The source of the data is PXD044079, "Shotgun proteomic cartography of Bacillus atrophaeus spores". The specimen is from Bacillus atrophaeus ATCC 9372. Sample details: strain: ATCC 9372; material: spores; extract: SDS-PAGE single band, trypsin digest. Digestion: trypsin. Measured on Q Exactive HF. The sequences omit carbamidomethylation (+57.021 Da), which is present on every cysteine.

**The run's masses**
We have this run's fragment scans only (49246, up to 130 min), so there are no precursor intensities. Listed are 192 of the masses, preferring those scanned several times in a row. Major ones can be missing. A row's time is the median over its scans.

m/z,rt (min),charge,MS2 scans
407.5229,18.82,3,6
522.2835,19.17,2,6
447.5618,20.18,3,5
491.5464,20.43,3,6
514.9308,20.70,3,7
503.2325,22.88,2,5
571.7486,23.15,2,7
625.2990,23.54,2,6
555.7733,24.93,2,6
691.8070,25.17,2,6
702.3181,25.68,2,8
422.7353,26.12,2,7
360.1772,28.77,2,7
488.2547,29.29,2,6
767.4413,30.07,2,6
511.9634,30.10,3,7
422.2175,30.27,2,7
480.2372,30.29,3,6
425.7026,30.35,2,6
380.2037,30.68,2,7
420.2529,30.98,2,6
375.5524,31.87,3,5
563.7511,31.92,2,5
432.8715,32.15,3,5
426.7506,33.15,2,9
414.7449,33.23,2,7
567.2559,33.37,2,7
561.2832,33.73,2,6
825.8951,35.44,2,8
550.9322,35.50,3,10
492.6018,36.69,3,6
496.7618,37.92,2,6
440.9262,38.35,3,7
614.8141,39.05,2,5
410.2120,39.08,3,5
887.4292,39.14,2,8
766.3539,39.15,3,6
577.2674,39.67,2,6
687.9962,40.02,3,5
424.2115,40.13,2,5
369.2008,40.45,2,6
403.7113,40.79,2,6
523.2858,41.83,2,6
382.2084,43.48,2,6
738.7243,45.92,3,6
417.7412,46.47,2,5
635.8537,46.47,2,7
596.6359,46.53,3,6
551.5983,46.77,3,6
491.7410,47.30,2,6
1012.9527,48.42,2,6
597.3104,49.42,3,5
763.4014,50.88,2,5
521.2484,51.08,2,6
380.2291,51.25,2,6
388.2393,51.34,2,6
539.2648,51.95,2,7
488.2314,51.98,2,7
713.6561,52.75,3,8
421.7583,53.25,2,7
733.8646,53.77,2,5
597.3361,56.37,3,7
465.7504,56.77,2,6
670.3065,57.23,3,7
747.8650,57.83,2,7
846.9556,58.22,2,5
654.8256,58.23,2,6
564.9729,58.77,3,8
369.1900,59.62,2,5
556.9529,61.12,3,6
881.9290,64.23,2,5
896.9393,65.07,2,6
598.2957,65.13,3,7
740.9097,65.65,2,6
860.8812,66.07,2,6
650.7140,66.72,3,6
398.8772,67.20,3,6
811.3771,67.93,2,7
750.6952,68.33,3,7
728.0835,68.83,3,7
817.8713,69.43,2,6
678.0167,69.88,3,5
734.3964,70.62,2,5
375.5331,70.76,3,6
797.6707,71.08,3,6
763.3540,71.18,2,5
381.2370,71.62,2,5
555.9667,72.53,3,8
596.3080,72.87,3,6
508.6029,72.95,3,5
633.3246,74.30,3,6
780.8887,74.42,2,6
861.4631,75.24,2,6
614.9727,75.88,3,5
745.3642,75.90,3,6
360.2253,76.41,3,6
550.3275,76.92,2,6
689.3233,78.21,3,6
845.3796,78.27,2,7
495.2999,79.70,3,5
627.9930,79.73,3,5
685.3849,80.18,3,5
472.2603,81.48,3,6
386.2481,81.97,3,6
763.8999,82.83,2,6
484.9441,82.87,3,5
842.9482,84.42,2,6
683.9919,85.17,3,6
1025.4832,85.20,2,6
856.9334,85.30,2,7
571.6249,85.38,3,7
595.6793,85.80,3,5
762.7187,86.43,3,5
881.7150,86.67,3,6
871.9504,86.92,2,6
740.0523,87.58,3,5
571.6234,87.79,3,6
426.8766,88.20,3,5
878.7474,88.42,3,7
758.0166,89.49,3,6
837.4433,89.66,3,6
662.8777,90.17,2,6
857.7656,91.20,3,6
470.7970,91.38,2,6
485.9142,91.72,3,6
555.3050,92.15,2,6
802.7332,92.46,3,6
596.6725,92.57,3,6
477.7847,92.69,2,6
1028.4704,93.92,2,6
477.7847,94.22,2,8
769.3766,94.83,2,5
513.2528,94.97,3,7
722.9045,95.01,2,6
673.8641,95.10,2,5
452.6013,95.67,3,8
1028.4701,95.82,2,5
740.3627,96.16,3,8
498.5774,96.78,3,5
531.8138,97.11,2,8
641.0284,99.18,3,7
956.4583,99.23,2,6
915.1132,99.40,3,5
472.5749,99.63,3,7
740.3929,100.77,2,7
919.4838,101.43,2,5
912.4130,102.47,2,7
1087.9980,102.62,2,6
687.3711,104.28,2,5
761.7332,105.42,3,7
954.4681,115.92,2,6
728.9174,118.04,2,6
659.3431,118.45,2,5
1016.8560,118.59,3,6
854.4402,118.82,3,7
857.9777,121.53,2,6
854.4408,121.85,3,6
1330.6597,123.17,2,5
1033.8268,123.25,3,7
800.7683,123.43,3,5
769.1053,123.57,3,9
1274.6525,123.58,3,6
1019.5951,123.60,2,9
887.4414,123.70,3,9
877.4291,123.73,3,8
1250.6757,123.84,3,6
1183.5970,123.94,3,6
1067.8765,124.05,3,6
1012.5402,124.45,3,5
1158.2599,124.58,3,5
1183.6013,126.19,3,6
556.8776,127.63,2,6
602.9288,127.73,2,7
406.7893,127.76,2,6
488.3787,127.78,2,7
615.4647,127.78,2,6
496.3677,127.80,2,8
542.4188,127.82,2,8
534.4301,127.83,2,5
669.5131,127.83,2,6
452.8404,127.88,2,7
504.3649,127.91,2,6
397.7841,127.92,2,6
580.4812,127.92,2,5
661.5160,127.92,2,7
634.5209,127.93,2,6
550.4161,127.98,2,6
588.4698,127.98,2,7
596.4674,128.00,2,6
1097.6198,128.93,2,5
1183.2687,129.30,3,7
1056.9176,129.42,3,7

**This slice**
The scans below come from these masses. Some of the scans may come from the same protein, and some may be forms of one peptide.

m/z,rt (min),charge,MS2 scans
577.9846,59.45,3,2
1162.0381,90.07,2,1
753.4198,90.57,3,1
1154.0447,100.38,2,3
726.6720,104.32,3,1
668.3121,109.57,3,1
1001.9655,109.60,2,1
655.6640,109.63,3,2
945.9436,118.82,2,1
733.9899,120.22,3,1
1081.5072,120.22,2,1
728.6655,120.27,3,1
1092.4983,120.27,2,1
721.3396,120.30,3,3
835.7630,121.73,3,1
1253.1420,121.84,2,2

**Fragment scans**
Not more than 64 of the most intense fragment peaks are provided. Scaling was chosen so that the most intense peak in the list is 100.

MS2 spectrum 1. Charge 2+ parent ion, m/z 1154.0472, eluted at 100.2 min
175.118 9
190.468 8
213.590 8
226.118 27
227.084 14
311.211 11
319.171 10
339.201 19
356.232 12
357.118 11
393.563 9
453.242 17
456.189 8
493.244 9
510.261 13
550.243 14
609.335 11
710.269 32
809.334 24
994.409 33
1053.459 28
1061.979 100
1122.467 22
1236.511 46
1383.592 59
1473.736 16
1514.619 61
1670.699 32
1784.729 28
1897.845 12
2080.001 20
Possible identities:
#1 AIPGALNGVMFNQGQVCCAGSR (prob. 99%)
Source protein: Aldehyde dehydrogenase (BATR1942_08325, A0ABM5LXD2)
Peak identities: {"y1 +R": 175.118, "y3 +GS": 319.171, "y5 +CA": 550.243, "y6 +C": 710.269, "y7 +V": 809.334, "y9 +GQ": 994.409, "y10 +Q": 1122.467, "y11 +N": 1236.511, "y12 +F": 1383.592, "y13 +M": 1514.619, "y15 +GV": 1670.699, "y16 +N": 1784.729, "y17 +L": 1897.845, "y20^2+ +PGA": 1061.979, "b4": 339.201, "y20-NH3^2+": 1053.459, "int PGA": 226.118, "int PGALN": 453.242, "int PGALNG": 510.261}

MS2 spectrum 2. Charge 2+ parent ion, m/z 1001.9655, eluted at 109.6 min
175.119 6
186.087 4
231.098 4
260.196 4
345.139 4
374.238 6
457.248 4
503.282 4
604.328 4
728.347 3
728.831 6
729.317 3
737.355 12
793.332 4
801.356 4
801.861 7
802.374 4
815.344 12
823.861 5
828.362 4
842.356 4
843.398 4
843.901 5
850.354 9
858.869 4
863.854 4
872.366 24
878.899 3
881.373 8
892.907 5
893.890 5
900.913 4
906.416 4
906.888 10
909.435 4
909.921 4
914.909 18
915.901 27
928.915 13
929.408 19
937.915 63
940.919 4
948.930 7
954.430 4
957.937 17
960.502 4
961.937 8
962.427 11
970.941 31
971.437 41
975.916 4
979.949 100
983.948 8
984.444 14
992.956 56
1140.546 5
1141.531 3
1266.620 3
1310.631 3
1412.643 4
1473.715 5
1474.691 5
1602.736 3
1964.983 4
Possible identities: no confident match

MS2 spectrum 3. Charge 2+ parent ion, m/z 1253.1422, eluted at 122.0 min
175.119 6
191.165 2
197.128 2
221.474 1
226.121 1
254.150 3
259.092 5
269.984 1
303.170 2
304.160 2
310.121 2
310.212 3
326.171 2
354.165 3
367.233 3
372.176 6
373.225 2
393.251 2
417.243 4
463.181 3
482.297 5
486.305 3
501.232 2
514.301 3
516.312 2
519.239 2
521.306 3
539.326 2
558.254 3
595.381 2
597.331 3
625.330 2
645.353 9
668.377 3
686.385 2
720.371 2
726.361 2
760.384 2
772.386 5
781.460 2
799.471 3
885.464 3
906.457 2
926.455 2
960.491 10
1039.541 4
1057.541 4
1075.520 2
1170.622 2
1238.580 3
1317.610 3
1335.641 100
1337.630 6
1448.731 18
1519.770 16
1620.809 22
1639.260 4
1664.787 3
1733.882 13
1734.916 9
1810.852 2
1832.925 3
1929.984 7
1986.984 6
Possible identities:
#1 EEIFGPVLTAIPYDTVDEVIER (prob. 99%)
Source protein: Aldehyde dehydrogenase (BATR1942_08325, A0ABM5LXD2)
Peak identities: {"y1 +R": 175.119, "y2 +E": 304.160, "y3 +I": 417.243, "y4 +V": 516.312, "y5 +E": 645.353, "y6 +D": 760.384, "y8 +TV": 960.491, "y9 +D": 1075.520, "y10 +Y": 1238.580, "y11 +P": 1335.641, "y12 +I": 1448.731, "y13 +A": 1519.770, "y14 +T": 1620.809, "y15 +L": 1733.882, "y17 +PV": 1929.984, "b2 +EE": 259.092, "b3 +I": 372.176, "b4 +F": 519.239, "b7 +GPV": 772.386, "b8 +L": 885.464, "b10 +TA": 1057.541, "b11 +I": 1170.622, "y11-H2O": 1317.610, "b3-H2O": 354.165, "b4-H2O": 501.232, "b5-H2O": 558.254, "b10-H2O": 1039.541, "int PV": 197.128, "int GPV": 254.150, "int PVL": 310.212, "int GPVL": 367.233, "int PVLTA": 482.297, "int PVLTAI": 595.381}

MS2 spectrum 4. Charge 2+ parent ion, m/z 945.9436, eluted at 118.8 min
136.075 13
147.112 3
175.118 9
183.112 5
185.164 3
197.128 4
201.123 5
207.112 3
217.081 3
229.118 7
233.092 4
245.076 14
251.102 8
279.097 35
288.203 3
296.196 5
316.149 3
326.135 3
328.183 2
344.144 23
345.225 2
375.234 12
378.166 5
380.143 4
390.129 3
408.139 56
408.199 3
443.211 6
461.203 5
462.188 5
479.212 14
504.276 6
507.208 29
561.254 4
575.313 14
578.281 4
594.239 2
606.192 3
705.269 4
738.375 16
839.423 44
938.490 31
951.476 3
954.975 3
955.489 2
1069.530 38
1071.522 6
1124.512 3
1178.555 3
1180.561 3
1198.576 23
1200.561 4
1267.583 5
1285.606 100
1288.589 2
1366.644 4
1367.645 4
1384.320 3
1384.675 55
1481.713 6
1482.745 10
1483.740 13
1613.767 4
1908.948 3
Possible identities:
#1 YDEVVSEMVTYAESLR (prob. 99%)
Source protein: Aldehyde dehydrogenase (BATR1942_08325, A0ABM5LXD2)
Peak identities: {"y1 +R": 175.118, "y2 +L": 288.203, "y3 +S": 375.234, "y4 +E": 504.276, "y5 +A": 575.313, "y6 +Y": 738.375, "y7 +T": 839.423, "y8 +V": 938.490, "y9 +M": 1069.530, "y10 +E": 1198.576, "y11 +S": 1285.606, "y12 +V": 1384.675, "y13 +V": 1483.740, "b2 +YD": 279.097, "b3 +E": 408.139, "b4 +V": 507.208, "y10-H2O": 1180.561, "y12-NH3": 1367.645, "b3-H2O": 390.129, "a2": 251.102, "a3": 380.143, "a4": 479.212, "int VT-H2O": 183.112, "int VT": 201.123, "int SE": 217.081, "int EV": 229.118, "int DE": 245.076, "int VSE": 316.149, "int DEV-H2O": 326.135, "int DEV": 344.144, "int DEVV": 443.211, "int EMVT": 461.203, "Imm-Y": 136.075}

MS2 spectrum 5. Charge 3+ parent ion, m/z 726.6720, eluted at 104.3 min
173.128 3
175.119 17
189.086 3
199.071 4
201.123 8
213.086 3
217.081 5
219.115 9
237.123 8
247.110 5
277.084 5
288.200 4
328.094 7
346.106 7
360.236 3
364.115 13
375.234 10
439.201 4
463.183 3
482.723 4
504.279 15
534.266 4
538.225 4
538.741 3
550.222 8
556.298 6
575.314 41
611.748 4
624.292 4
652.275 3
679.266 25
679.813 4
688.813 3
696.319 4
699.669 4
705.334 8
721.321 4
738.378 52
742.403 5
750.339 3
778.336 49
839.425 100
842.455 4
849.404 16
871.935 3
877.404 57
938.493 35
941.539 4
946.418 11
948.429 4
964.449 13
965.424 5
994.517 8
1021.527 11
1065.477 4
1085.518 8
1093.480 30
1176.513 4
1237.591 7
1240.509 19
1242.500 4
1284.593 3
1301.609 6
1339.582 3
Against scan 4, this peptide measures about 287.12 Da heavier. Recurring here: that scan's y1, y2, y3, y4, y5, y6, y7 and y8.
Possible identities:
#1 DRYDEVVSEM(+15.99)VTYAESLR (prob. 99%)
Source protein: Aldehyde dehydrogenase (BATR1942_08325, A0ABM5LXD2)
Peak identities: {"y1 +R": 175.119, "y2 +L": 288.200, "y3 +S": 375.234, "y4 +E": 504.279, "y5 +A": 575.314, "y6 +Y": 738.378, "y7 +T": 839.425, "y8 +V": 938.493, "y9 +M(+15.99)": 1085.518, "y11 +SE": 1301.609, "b4": 550.222, "b5 +E": 679.266, "b6 +V": 778.336, "b7 +V": 877.404, "b7^2+": 439.201, "b8^2+ +S": 482.723, "b9 +E": 1093.480, "b10 +M(+15.99)": 1240.509, "b11 +V": 1339.582, "y9-CH4SO": 1021.527, "y9-H2O^2+": 534.266, "b8-H2O": 946.418, "b10-CH4SO": 1176.513, "b10-H2O^2+": 611.748, "a6": 750.339, "a7": 849.404, "a9": 1065.477, "p-CH4SO^3+": 705.334, "int VT-CO": 173.128, "int SE-CO": 189.086, "int SE-H2O": 199.071, "int VT": 201.123, "int SE": 217.081, "int M(+15.99)V-CO": 219.115, "int M(+15.99)V": 247.110, "int EM(+15.99)": 277.084, "int SEM(+15.99)-H2O": 346.106, "int SEM(+15.99)": 364.115, "int VSEM(+15.99)": 463.183}

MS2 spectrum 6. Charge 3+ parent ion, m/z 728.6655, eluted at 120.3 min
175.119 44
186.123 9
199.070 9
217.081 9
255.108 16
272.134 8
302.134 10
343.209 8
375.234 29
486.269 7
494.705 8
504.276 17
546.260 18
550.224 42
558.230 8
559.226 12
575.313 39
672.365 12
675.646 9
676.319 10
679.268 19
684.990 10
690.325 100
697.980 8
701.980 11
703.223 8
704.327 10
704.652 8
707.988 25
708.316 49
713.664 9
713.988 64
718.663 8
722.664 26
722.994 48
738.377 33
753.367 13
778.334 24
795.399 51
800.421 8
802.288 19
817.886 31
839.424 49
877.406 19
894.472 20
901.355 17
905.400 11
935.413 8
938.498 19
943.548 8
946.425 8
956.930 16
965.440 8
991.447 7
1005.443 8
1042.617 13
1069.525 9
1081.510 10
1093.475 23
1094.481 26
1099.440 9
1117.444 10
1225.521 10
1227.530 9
Compared with scan 5, the neutral mass is about 5.98 Da heavier. Shared peaks include scan 5's b7, y1, y3, y4, y5, y6, y7 and y8.
Possible identities:
#1 DRYDEVVSEMVTYAESLR plus a sodium ion in place of a proton (+21.982 Da), site not determined (prob. 90%)
Source protein: Aldehyde dehydrogenase (BATR1942_08325, A0ABM5LXD2)
Peak identities: {"y1 +R": 175.119, "y3 +SL": 375.234, "y4 +E": 504.276, "y5 +A": 575.313, "y6 +Y": 738.377, "y7 +T": 839.424, "y8 +V": 938.498, "y9 +M": 1069.525, "y13^2+": 753.367, "y14^2+ +E": 817.886, "y16^2+ +YD": 956.930, "y17^3+ +R": 690.325, "b2 +DR": 272.134, "b4 +YD": 550.224, "b5 +E": 679.268, "b6 +V": 778.334, "b7 +V": 877.406, "b9^2+ +SE(+21.98)": 558.230, "b17^2+": 1005.443, "y4-H2O": 486.269, "b2-NH3": 255.108, "b8-H2O": 946.425, "p-H2O^3+": 722.664, "p-NH3^3+": 722.994, "int ES-H2O": 199.070, "int ES": 217.081}

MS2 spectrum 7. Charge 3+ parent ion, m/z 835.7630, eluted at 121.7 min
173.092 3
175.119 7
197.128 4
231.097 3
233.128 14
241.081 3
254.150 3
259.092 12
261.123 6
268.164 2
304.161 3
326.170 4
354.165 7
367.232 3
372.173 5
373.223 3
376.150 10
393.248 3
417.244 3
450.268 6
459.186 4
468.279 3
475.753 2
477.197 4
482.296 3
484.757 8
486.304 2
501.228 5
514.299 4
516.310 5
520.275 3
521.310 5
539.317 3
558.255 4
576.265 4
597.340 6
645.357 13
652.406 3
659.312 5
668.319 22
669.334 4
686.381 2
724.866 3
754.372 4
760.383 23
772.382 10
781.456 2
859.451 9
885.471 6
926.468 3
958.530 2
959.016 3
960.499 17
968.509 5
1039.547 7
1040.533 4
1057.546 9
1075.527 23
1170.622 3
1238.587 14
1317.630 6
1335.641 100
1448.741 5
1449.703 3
Same neutral mass as scan 3, at another charge and at about the same time. Shared peaks include scan 3's y3, y4, y5, y6, y8, y9, y10 and y11.
Possible identities:
#1 EEIFGPVLTAIPYDTVDEVIER (prob. 99%)
Source protein: Aldehyde dehydrogenase (BATR1942_08325, A0ABM5LXD2)
Peak identities: {"y1 +R": 175.119, "y2 +E": 304.161, "y3 +I": 417.244, "y4 +V": 516.310, "y5 +E": 645.357, "y6 +D": 760.383, "y7 +V": 859.451, "y8 +T": 960.499, "y9 +D": 1075.527, "y10 +Y": 1238.587, "y11 +P": 1335.641, "y11^2+": 668.319, "y12^2+ +I": 724.866, "b2 +EE": 259.092, "b3 +I": 372.173, "b5 +FG": 576.265, "b7 +PV": 772.382, "b8 +L": 885.471, "b10 +TA": 1057.546, "y11-H2O": 1317.630, "y11-H2O^2+": 659.312, "b2-H2O": 241.081, "b3-H2O": 354.165, "b4-H2O": 501.228, "b5-H2O": 558.255, "b7-H2O": 754.372, "b9-H2O": 968.509, "b10-H2O": 1039.547, "a2": 231.097, "int TA": 173.092, "int PV": 197.128, "int PY-CO": 233.128, "int GPV": 254.150, "int PY": 261.123, "int GPVL": 367.232, "int PYD": 376.150, "int PYDT": 477.197, "int PVLTA": 482.296}

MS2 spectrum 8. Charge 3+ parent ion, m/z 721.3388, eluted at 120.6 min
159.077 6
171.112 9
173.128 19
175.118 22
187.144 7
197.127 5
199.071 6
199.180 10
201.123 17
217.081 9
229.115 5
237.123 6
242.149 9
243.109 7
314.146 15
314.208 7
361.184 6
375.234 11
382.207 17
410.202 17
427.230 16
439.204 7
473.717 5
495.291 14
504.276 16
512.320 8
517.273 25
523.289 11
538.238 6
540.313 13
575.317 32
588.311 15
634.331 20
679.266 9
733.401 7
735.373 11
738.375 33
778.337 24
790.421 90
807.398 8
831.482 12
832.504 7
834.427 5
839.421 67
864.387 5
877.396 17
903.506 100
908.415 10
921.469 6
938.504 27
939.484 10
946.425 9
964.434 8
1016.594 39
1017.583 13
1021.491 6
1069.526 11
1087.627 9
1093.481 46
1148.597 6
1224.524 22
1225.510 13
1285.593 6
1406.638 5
Relative to scan 5, the neutral mass is about 16.00 Da lighter. The peaks in common include that scan's b9, y1, y3, y4, y5, y6, y7 and y8. Shifted by that mass: that scan's b10 to 1224.524, y9 to 1069.526, y11 to 1285.593.
Possible identities:
#1 DRYDEVVSEMVTYAESLR (prob. 99%)
Source protein: Aldehyde dehydrogenase (BATR1942_08325, A0ABM5LXD2)
Peak identities: {"y1 +R": 175.118, "y3 +SL": 375.234, "y4 +E": 504.276, "y5 +A": 575.317, "y6 +Y": 738.375, "y7 +T": 839.421, "y8 +V": 938.504, "y9 +M": 1069.526, "y11 +SE": 1285.593, "b5": 679.266, "b6 +V": 778.337, "b7 +V": 877.396, "b7^2+": 439.204, "b8 +S": 964.434, "b9 +E": 1093.481, "b10 +M": 1224.524, "y6-NH3^2+": 361.184, "y8-NH3": 921.469, "b8-H2O": 946.425, "b8-H2O^2+": 473.717, "b9-H2O^2+": 538.238, "b12-H2O": 1406.638}
Further peaks fit a co-eluting peptide: LGANAILGVSMAVAR [z=2] - b2 171.112, b3 242.149, b5 427.230, b6 540.313, y6 634.331, y7 733.401, y8 790.421, y9 903.506, y10 1016.594, y11 1087.627

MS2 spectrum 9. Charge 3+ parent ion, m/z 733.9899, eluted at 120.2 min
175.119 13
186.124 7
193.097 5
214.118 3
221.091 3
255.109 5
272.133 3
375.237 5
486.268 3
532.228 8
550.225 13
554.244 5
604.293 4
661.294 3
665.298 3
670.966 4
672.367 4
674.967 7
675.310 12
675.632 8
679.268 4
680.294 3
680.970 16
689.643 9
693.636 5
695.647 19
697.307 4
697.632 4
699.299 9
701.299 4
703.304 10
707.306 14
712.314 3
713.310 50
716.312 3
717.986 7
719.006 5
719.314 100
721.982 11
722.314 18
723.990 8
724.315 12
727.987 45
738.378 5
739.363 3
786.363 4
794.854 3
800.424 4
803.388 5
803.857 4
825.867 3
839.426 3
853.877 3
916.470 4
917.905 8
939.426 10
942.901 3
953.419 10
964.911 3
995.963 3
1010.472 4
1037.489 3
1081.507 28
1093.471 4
Possible identities: unidentified

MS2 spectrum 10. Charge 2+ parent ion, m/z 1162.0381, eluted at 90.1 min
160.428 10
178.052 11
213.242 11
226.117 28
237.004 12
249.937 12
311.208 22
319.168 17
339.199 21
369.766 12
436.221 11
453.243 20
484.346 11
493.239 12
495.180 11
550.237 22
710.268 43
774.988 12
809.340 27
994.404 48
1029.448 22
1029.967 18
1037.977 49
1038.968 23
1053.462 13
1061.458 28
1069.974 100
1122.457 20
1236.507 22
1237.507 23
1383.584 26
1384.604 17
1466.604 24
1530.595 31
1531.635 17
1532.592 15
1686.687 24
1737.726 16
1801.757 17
Compared with scan 1, the neutral mass is about 15.98 Da heavier. Recurring here: scan 1's y3, y5, y6, y7, y9, y10, y11 and y12. Moved by the same mass, divided by the ion's charge: scan 1's y13 to 1530.595, y15 to 1686.687, y20^2+ to 1069.974.
Possible identities:
#1 AIPGALNGVM(+15.99)FNQGQVCCAGSR (prob. 99%)
Source protein: Aldehyde dehydrogenase (BATR1942_08325, A0ABM5LXD2)
Peak identities: {"y3 +GSR": 319.168, "y5 +CA": 550.237, "y6 +C": 710.268, "y7 +V": 809.340, "y9 +GQ": 994.404, "y10 +Q": 1122.457, "y11 +N": 1236.507, "y12 +F": 1383.584, "y13 +M(+15.99)": 1530.595, "y15 +GV": 1686.687, "y20^2+": 1069.974, "b4": 339.199, "y13-CH4SO": 1466.604, "y20-NH3^2+": 1061.458, "int PGA": 226.117, "int PGALN": 453.243, "y11 iso1": 1237.507}

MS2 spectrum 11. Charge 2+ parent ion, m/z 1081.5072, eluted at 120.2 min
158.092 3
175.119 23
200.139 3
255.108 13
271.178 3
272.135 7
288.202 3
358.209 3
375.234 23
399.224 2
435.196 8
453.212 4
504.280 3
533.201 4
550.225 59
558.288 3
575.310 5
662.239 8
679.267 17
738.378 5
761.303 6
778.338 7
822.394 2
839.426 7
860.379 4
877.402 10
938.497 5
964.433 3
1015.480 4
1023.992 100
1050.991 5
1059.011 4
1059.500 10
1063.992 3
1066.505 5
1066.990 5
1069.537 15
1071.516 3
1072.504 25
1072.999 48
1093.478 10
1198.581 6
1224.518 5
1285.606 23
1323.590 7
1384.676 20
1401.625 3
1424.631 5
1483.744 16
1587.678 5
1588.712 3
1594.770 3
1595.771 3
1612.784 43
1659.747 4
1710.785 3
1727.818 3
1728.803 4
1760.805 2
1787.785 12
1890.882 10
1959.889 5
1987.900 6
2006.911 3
The same neutral mass as scan 8, in a different charge state and at about the same time. The peaks in common include scan 8's y3, y4, y5, y6, y7, y8, y9 and y11.
Possible identities:
#1 DRYDEVVSEMVTYAESLR (prob. 99%)
Source protein: Aldehyde dehydrogenase (BATR1942_08325, A0ABM5LXD2)
Peak identities: {"y1 +R": 175.119, "y2 +L": 288.202, "y3 +S": 375.234, "y4 +E": 504.280, "y5 +A": 575.310, "y6 +Y": 738.378, "y7 +T": 839.426, "y8 +V": 938.497, "y9 +M": 1069.537, "y10 +E": 1198.581, "y11 +S": 1285.606, "y12 +V": 1384.676, "y13 +V": 1483.744, "y14 +E": 1612.784, "y15 +D": 1727.818, "y16 +Y": 1890.882, "y17^2+ +R": 1023.992, "b2 +DR": 272.135, "b3 +Y": 435.196, "b4 +D": 550.225, "b5 +E": 679.267, "b6 +V": 778.338, "b7 +V": 877.402, "b8 +S": 964.433, "b9 +E": 1093.478, "b10 +M": 1224.518, "b11 +V": 1323.590, "b12 +T": 1424.631, "b15 +YAE": 1787.785, "b17 +SL": 1987.900, "y1-NH3": 158.092, "y2-NH3": 271.178, "y3-NH3": 358.209, "y5-NH3": 558.288, "y7-NH3": 822.394, "y14-H2O": 1594.770, "y14-NH3": 1595.771, "y15-NH3": 1710.785, "y17-NH3^2+": 1015.480, "b2-NH3": 255.108, "b4-NH3": 533.201, "b5-NH3": 662.239, "b6-NH3": 761.303, "b7-NH3": 860.379, "a17": 1959.889, "p-H2O^2+": 1072.504, "p-NH3^2+": 1072.999}

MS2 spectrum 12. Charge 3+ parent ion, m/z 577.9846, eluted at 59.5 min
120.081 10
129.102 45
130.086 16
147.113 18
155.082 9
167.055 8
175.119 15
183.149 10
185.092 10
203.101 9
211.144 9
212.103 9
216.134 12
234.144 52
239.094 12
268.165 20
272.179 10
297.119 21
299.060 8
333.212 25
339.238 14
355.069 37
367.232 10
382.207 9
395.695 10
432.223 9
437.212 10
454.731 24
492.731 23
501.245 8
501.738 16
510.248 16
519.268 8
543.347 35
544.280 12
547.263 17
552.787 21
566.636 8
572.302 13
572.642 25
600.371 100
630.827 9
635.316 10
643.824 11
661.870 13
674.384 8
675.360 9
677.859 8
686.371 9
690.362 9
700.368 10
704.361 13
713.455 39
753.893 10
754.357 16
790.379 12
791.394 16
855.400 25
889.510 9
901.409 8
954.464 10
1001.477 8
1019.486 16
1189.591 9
Possible identities:
#1 (-17.03)-QGAGLHKDTQIGPLVSK (prob. 99%)
Source protein: Aldehyde dehydrogenase (BATR1942_08325, A0ABM5LXD2)
Peak identities: {"y1 +K": 147.113, "y2 +S": 234.144, "y3 +V": 333.212, "y5 +PL": 543.347, "y5^2+": 272.179, "y6 +G": 600.371, "y7 +I": 713.455, "y12^2+": 661.870, "b4": 297.119, "b6 +LH": 547.263, "b7 +K": 675.360, "b8 +D": 790.379, "b8^2+": 395.695, "b10 +TQ": 1019.486, "b10^2+": 510.248, "b12 +IG": 1189.591, "b13^2+ +P": 643.824, "b14^2+ +L": 700.368, "y1-H2O": 129.102, "y1-NH3": 130.086, "y2-H2O": 216.134, "b9-H2O^2+": 437.212, "b10-H2O": 1001.477, "b10-H2O^2+": 501.245, "b10-NH3^2+": 501.738, "b13-NH3^2+": 635.316, "a3": 212.103, "a6": 519.268, "p-NH3^3+": 572.302, "int GP": 155.082, "int PL-CO": 183.149, "int PL": 211.144, "int IGP": 268.165, "int GPLV": 367.232}

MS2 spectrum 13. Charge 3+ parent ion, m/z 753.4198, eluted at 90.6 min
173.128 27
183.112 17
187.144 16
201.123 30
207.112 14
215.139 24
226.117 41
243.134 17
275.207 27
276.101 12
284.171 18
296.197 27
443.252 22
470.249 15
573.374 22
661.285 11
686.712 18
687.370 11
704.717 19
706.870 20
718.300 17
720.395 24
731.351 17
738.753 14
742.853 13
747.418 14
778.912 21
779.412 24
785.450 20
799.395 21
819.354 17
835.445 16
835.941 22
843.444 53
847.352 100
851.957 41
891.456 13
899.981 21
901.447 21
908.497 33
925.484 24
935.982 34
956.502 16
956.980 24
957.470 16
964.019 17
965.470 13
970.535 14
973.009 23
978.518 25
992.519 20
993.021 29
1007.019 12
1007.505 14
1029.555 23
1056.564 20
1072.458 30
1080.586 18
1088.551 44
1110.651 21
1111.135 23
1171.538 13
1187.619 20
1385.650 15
Possible identities:
#1 VTLELGGKSPNIILPDANLKK with a calcium ion in place of two protons (+37.947 Da) (unlocalised) (prob. 40%)
#2 anything else (prob. 60%)
Source protein: Aldehyde dehydrogenase (BATR1942_08325, A0ABM5LXD2), if the peptide is right
Peak identities: {"y2 +KK": 275.207, "y5 +ANL": 573.374, "y12^2+": 687.370, "y16^2+": 851.957, "y17^2+ +L": 908.497, "y18^2+ +E": 973.009, "y19^2+ +L": 1029.555, "y19^3+": 686.712, "y20^3+ +T": 720.395, "b2 +VT": 201.123, "b4 +LE": 443.252, "b16^2+": 843.444, "b18^2+ +AN": 935.982, "b19^2+ +L": 992.519, "b20^2+ +K": 1056.564, "y17-NH3^2+": 899.981, "y18-H2O^2+": 964.019, "b2-H2O": 183.112, "b3-H2O": 296.197, "a2": 173.128, "p-H2O^3+": 747.418, "b19^2+ iso1": 993.021}

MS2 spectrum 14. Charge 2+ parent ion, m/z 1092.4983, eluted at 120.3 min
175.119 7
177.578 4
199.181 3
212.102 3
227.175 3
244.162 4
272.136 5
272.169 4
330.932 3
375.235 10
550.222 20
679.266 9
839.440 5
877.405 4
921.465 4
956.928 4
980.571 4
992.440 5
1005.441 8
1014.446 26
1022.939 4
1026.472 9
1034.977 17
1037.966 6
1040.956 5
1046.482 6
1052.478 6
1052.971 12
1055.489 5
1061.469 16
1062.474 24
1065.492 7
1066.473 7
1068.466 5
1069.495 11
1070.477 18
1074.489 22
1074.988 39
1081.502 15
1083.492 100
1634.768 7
Possible identities:
#1 DRYDEVVSEMVTYAESLR with a sodium ion in place of a proton (+21.982 Da) (unlocalised) (prob. 40%)
#2 anything else (prob. 60%)
Source protein: Aldehyde dehydrogenase (BATR1942_08325, A0ABM5LXD2), if the peptide is right
Peak identities: {"y1 +R": 175.119, "y3 +SL": 375.235, "y14": 1634.768, "y16^2+ +YD": 956.928, "y17^2+ +R": 1034.977, "b2 +DR": 272.136, "b4 +YD": 550.222, "b5 +E": 679.266, "b7 +VV": 877.405, "b17^2+": 1005.441, "y8-NH3": 921.465, "y17-NH3^2+": 1026.472, "p-H2O^2+": 1083.492}

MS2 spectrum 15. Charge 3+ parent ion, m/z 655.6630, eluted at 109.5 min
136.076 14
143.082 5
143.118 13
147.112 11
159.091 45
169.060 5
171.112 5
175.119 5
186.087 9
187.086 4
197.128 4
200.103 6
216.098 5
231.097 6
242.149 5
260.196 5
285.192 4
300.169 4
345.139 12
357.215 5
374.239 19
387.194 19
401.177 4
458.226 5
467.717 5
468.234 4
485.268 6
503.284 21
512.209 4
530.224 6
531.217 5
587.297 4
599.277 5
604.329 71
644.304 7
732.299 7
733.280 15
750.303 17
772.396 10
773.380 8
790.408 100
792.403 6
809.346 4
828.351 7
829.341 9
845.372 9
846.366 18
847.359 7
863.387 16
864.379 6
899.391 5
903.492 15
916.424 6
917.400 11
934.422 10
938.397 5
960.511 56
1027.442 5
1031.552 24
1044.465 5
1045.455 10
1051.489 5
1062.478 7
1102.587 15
Possible identities:
#1 ANNTEYGLAAGLWTENLK (prob. 99%)
Source protein: Aldehyde dehydrogenase (BATR1942_08325, A0ABM5LXD2)
Peak identities: {"y1 +K": 147.112, "y2 +L": 260.196, "y3 +N": 374.239, "y4 +E": 503.284, "y5 +T": 604.329, "y6 +W": 790.408, "y7 +L": 903.492, "y8 +G": 960.511, "y9 +A": 1031.552, "y10 +A": 1102.587, "b2 +AN": 186.087, "b4 +NT": 401.177, "b5 +E": 530.224, "b7 +YG": 750.303, "b8 +L": 863.387, "b9 +A": 934.422, "b11 +AG": 1062.478, "y3-NH3": 357.215, "y4-H2O": 485.268, "y5-NH3": 587.297, "y6-H2O": 772.396, "y6-NH3": 773.380, "y6-NH3^2+": 387.194, "b2-NH3": 169.060, "b5-H2O": 512.209, "b7-H2O": 732.299, "b7-NH3": 733.280, "b8-H2O": 845.372, "b8-NH3": 846.366, "b9-NH3": 917.400, "b11-H2O": 1044.465, "b11-NH3": 1045.455, "int AA": 143.082, "int GL-CO": 143.118, "int GL": 171.112, "int AAG": 200.103, "int NT": 216.098, "int TE": 231.097, "int GLA": 242.149, "int LW": 300.169, "int NTE": 345.139, "int TENL": 458.226, "int WTEN": 531.217, "Imm-Y": 136.076, "Imm-W": 159.091}

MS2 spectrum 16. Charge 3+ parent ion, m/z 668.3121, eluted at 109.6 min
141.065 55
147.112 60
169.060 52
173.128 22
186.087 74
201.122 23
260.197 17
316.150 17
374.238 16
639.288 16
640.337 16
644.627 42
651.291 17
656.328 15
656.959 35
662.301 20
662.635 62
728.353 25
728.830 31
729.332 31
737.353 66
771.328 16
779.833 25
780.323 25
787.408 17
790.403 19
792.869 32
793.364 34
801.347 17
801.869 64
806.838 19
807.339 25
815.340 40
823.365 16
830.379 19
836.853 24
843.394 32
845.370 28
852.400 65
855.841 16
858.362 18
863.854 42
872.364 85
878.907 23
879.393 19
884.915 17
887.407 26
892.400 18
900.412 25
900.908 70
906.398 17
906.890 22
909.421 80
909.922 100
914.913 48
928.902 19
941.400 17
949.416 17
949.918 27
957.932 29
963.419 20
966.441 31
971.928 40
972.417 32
Possible identities:
#1 ANNTEYGLAAGLWTENLK plus a calcium ion in place of two protons (+37.947 Da), site not determined (prob. 40%)
#2 anything else (prob. 60%)
Source protein: Aldehyde dehydrogenase (BATR1942_08325, A0ABM5LXD2), if the peptide is right
Peak identities: {"y1 +K": 147.112, "y2 +L": 260.197, "y3 +N": 374.238, "y6 +WTE": 790.403, "y14^2+": 801.869, "y15^2+ +T": 852.400, "y16^2+ +N": 909.421, "y17^2+ +N": 966.441, "y17^3+": 644.627, "b2 +AN": 186.087, "y14-H2O^2+": 792.869, "y14-NH3^2+": 793.364, "y15-H2O^2+": 843.394, "y16-H2O^2+": 900.412, "y16-NH3^2+": 900.908, "y17-NH3^2+": 957.932, "b2-NH3": 169.060, "p-H2O^3+": 662.301, "p-NH3^3+": 662.635, "y16^2+ iso1": 909.922}

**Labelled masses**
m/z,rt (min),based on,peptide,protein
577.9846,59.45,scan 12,(-17.03)-QGAGLHKDTQIGPLVSK,Aldehyde dehydrogenase (A0ABM5LXD2)
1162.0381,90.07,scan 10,AIPGALNGVM(+15.99)FNQGQVCCAGSR,Aldehyde dehydrogenase (A0ABM5LXD2)
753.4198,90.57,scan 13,VTLELGGKSPNIILPDANLKK with a calcium ion in place of two protons (+37.947 Da) (unlocalised) (only a guess),"Aldehyde dehydrogenase (A0ABM5LXD2), if the peptide is right"
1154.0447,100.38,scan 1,AIPGALNGVMFNQGQVCCAGSR,Aldehyde dehydrogenase (A0ABM5LXD2)
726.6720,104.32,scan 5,DRYDEVVSEM(+15.99)VTYAESLR,Aldehyde dehydrogenase (A0ABM5LXD2)
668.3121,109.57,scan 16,ANNTEYGLAAGLWTENLK + a calcium ion in place of two protons (+37.947 Da) (site open) (only a guess),"Aldehyde dehydrogenase (A0ABM5LXD2), if the peptide is right"
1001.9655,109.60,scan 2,unknown,-
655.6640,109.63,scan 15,ANNTEYGLAAGLWTENLK,Aldehyde dehydrogenase (A0ABM5LXD2)
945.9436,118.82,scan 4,YDEVVSEMVTYAESLR,Aldehyde dehydrogenase (A0ABM5LXD2)
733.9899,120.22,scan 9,unknown,-
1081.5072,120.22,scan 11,DRYDEVVSEMVTYAESLR,Aldehyde dehydrogenase (A0ABM5LXD2)
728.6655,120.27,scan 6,"DRYDEVVSEMVTYAESLR plus a sodium ion in place of a proton (+21.982 Da), site not determined",Aldehyde dehydrogenase (A0ABM5LXD2)
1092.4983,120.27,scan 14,DRYDEVVSEMVTYAESLR with a sodium ion in place of a proton (+21.982 Da); the site is not settled (only a guess),"Aldehyde dehydrogenase (A0ABM5LXD2), if the peptide is right"
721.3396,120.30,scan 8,DRYDEVVSEMVTYAESLR,Aldehyde dehydrogenase (A0ABM5LXD2)
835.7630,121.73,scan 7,EEIFGPVLTAIPYDTVDEVIER,Aldehyde dehydrogenase (A0ABM5LXD2)
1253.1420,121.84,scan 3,EEIFGPVLTAIPYDTVDEVIER,Aldehyde dehydrogenase (A0ABM5LXD2)

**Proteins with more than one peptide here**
- Scans 1, 3, 4, 5, 6, 7, 8, 10, 11, 12 and 15: 6 peptides of Aldehyde dehydrogenase (BATR1942_08325, A0ABM5LXD2). These scans cover residues 284-305, 311-345 and 396-435 of its 495 residues. Scans 13, 14 and 16 may belong here too.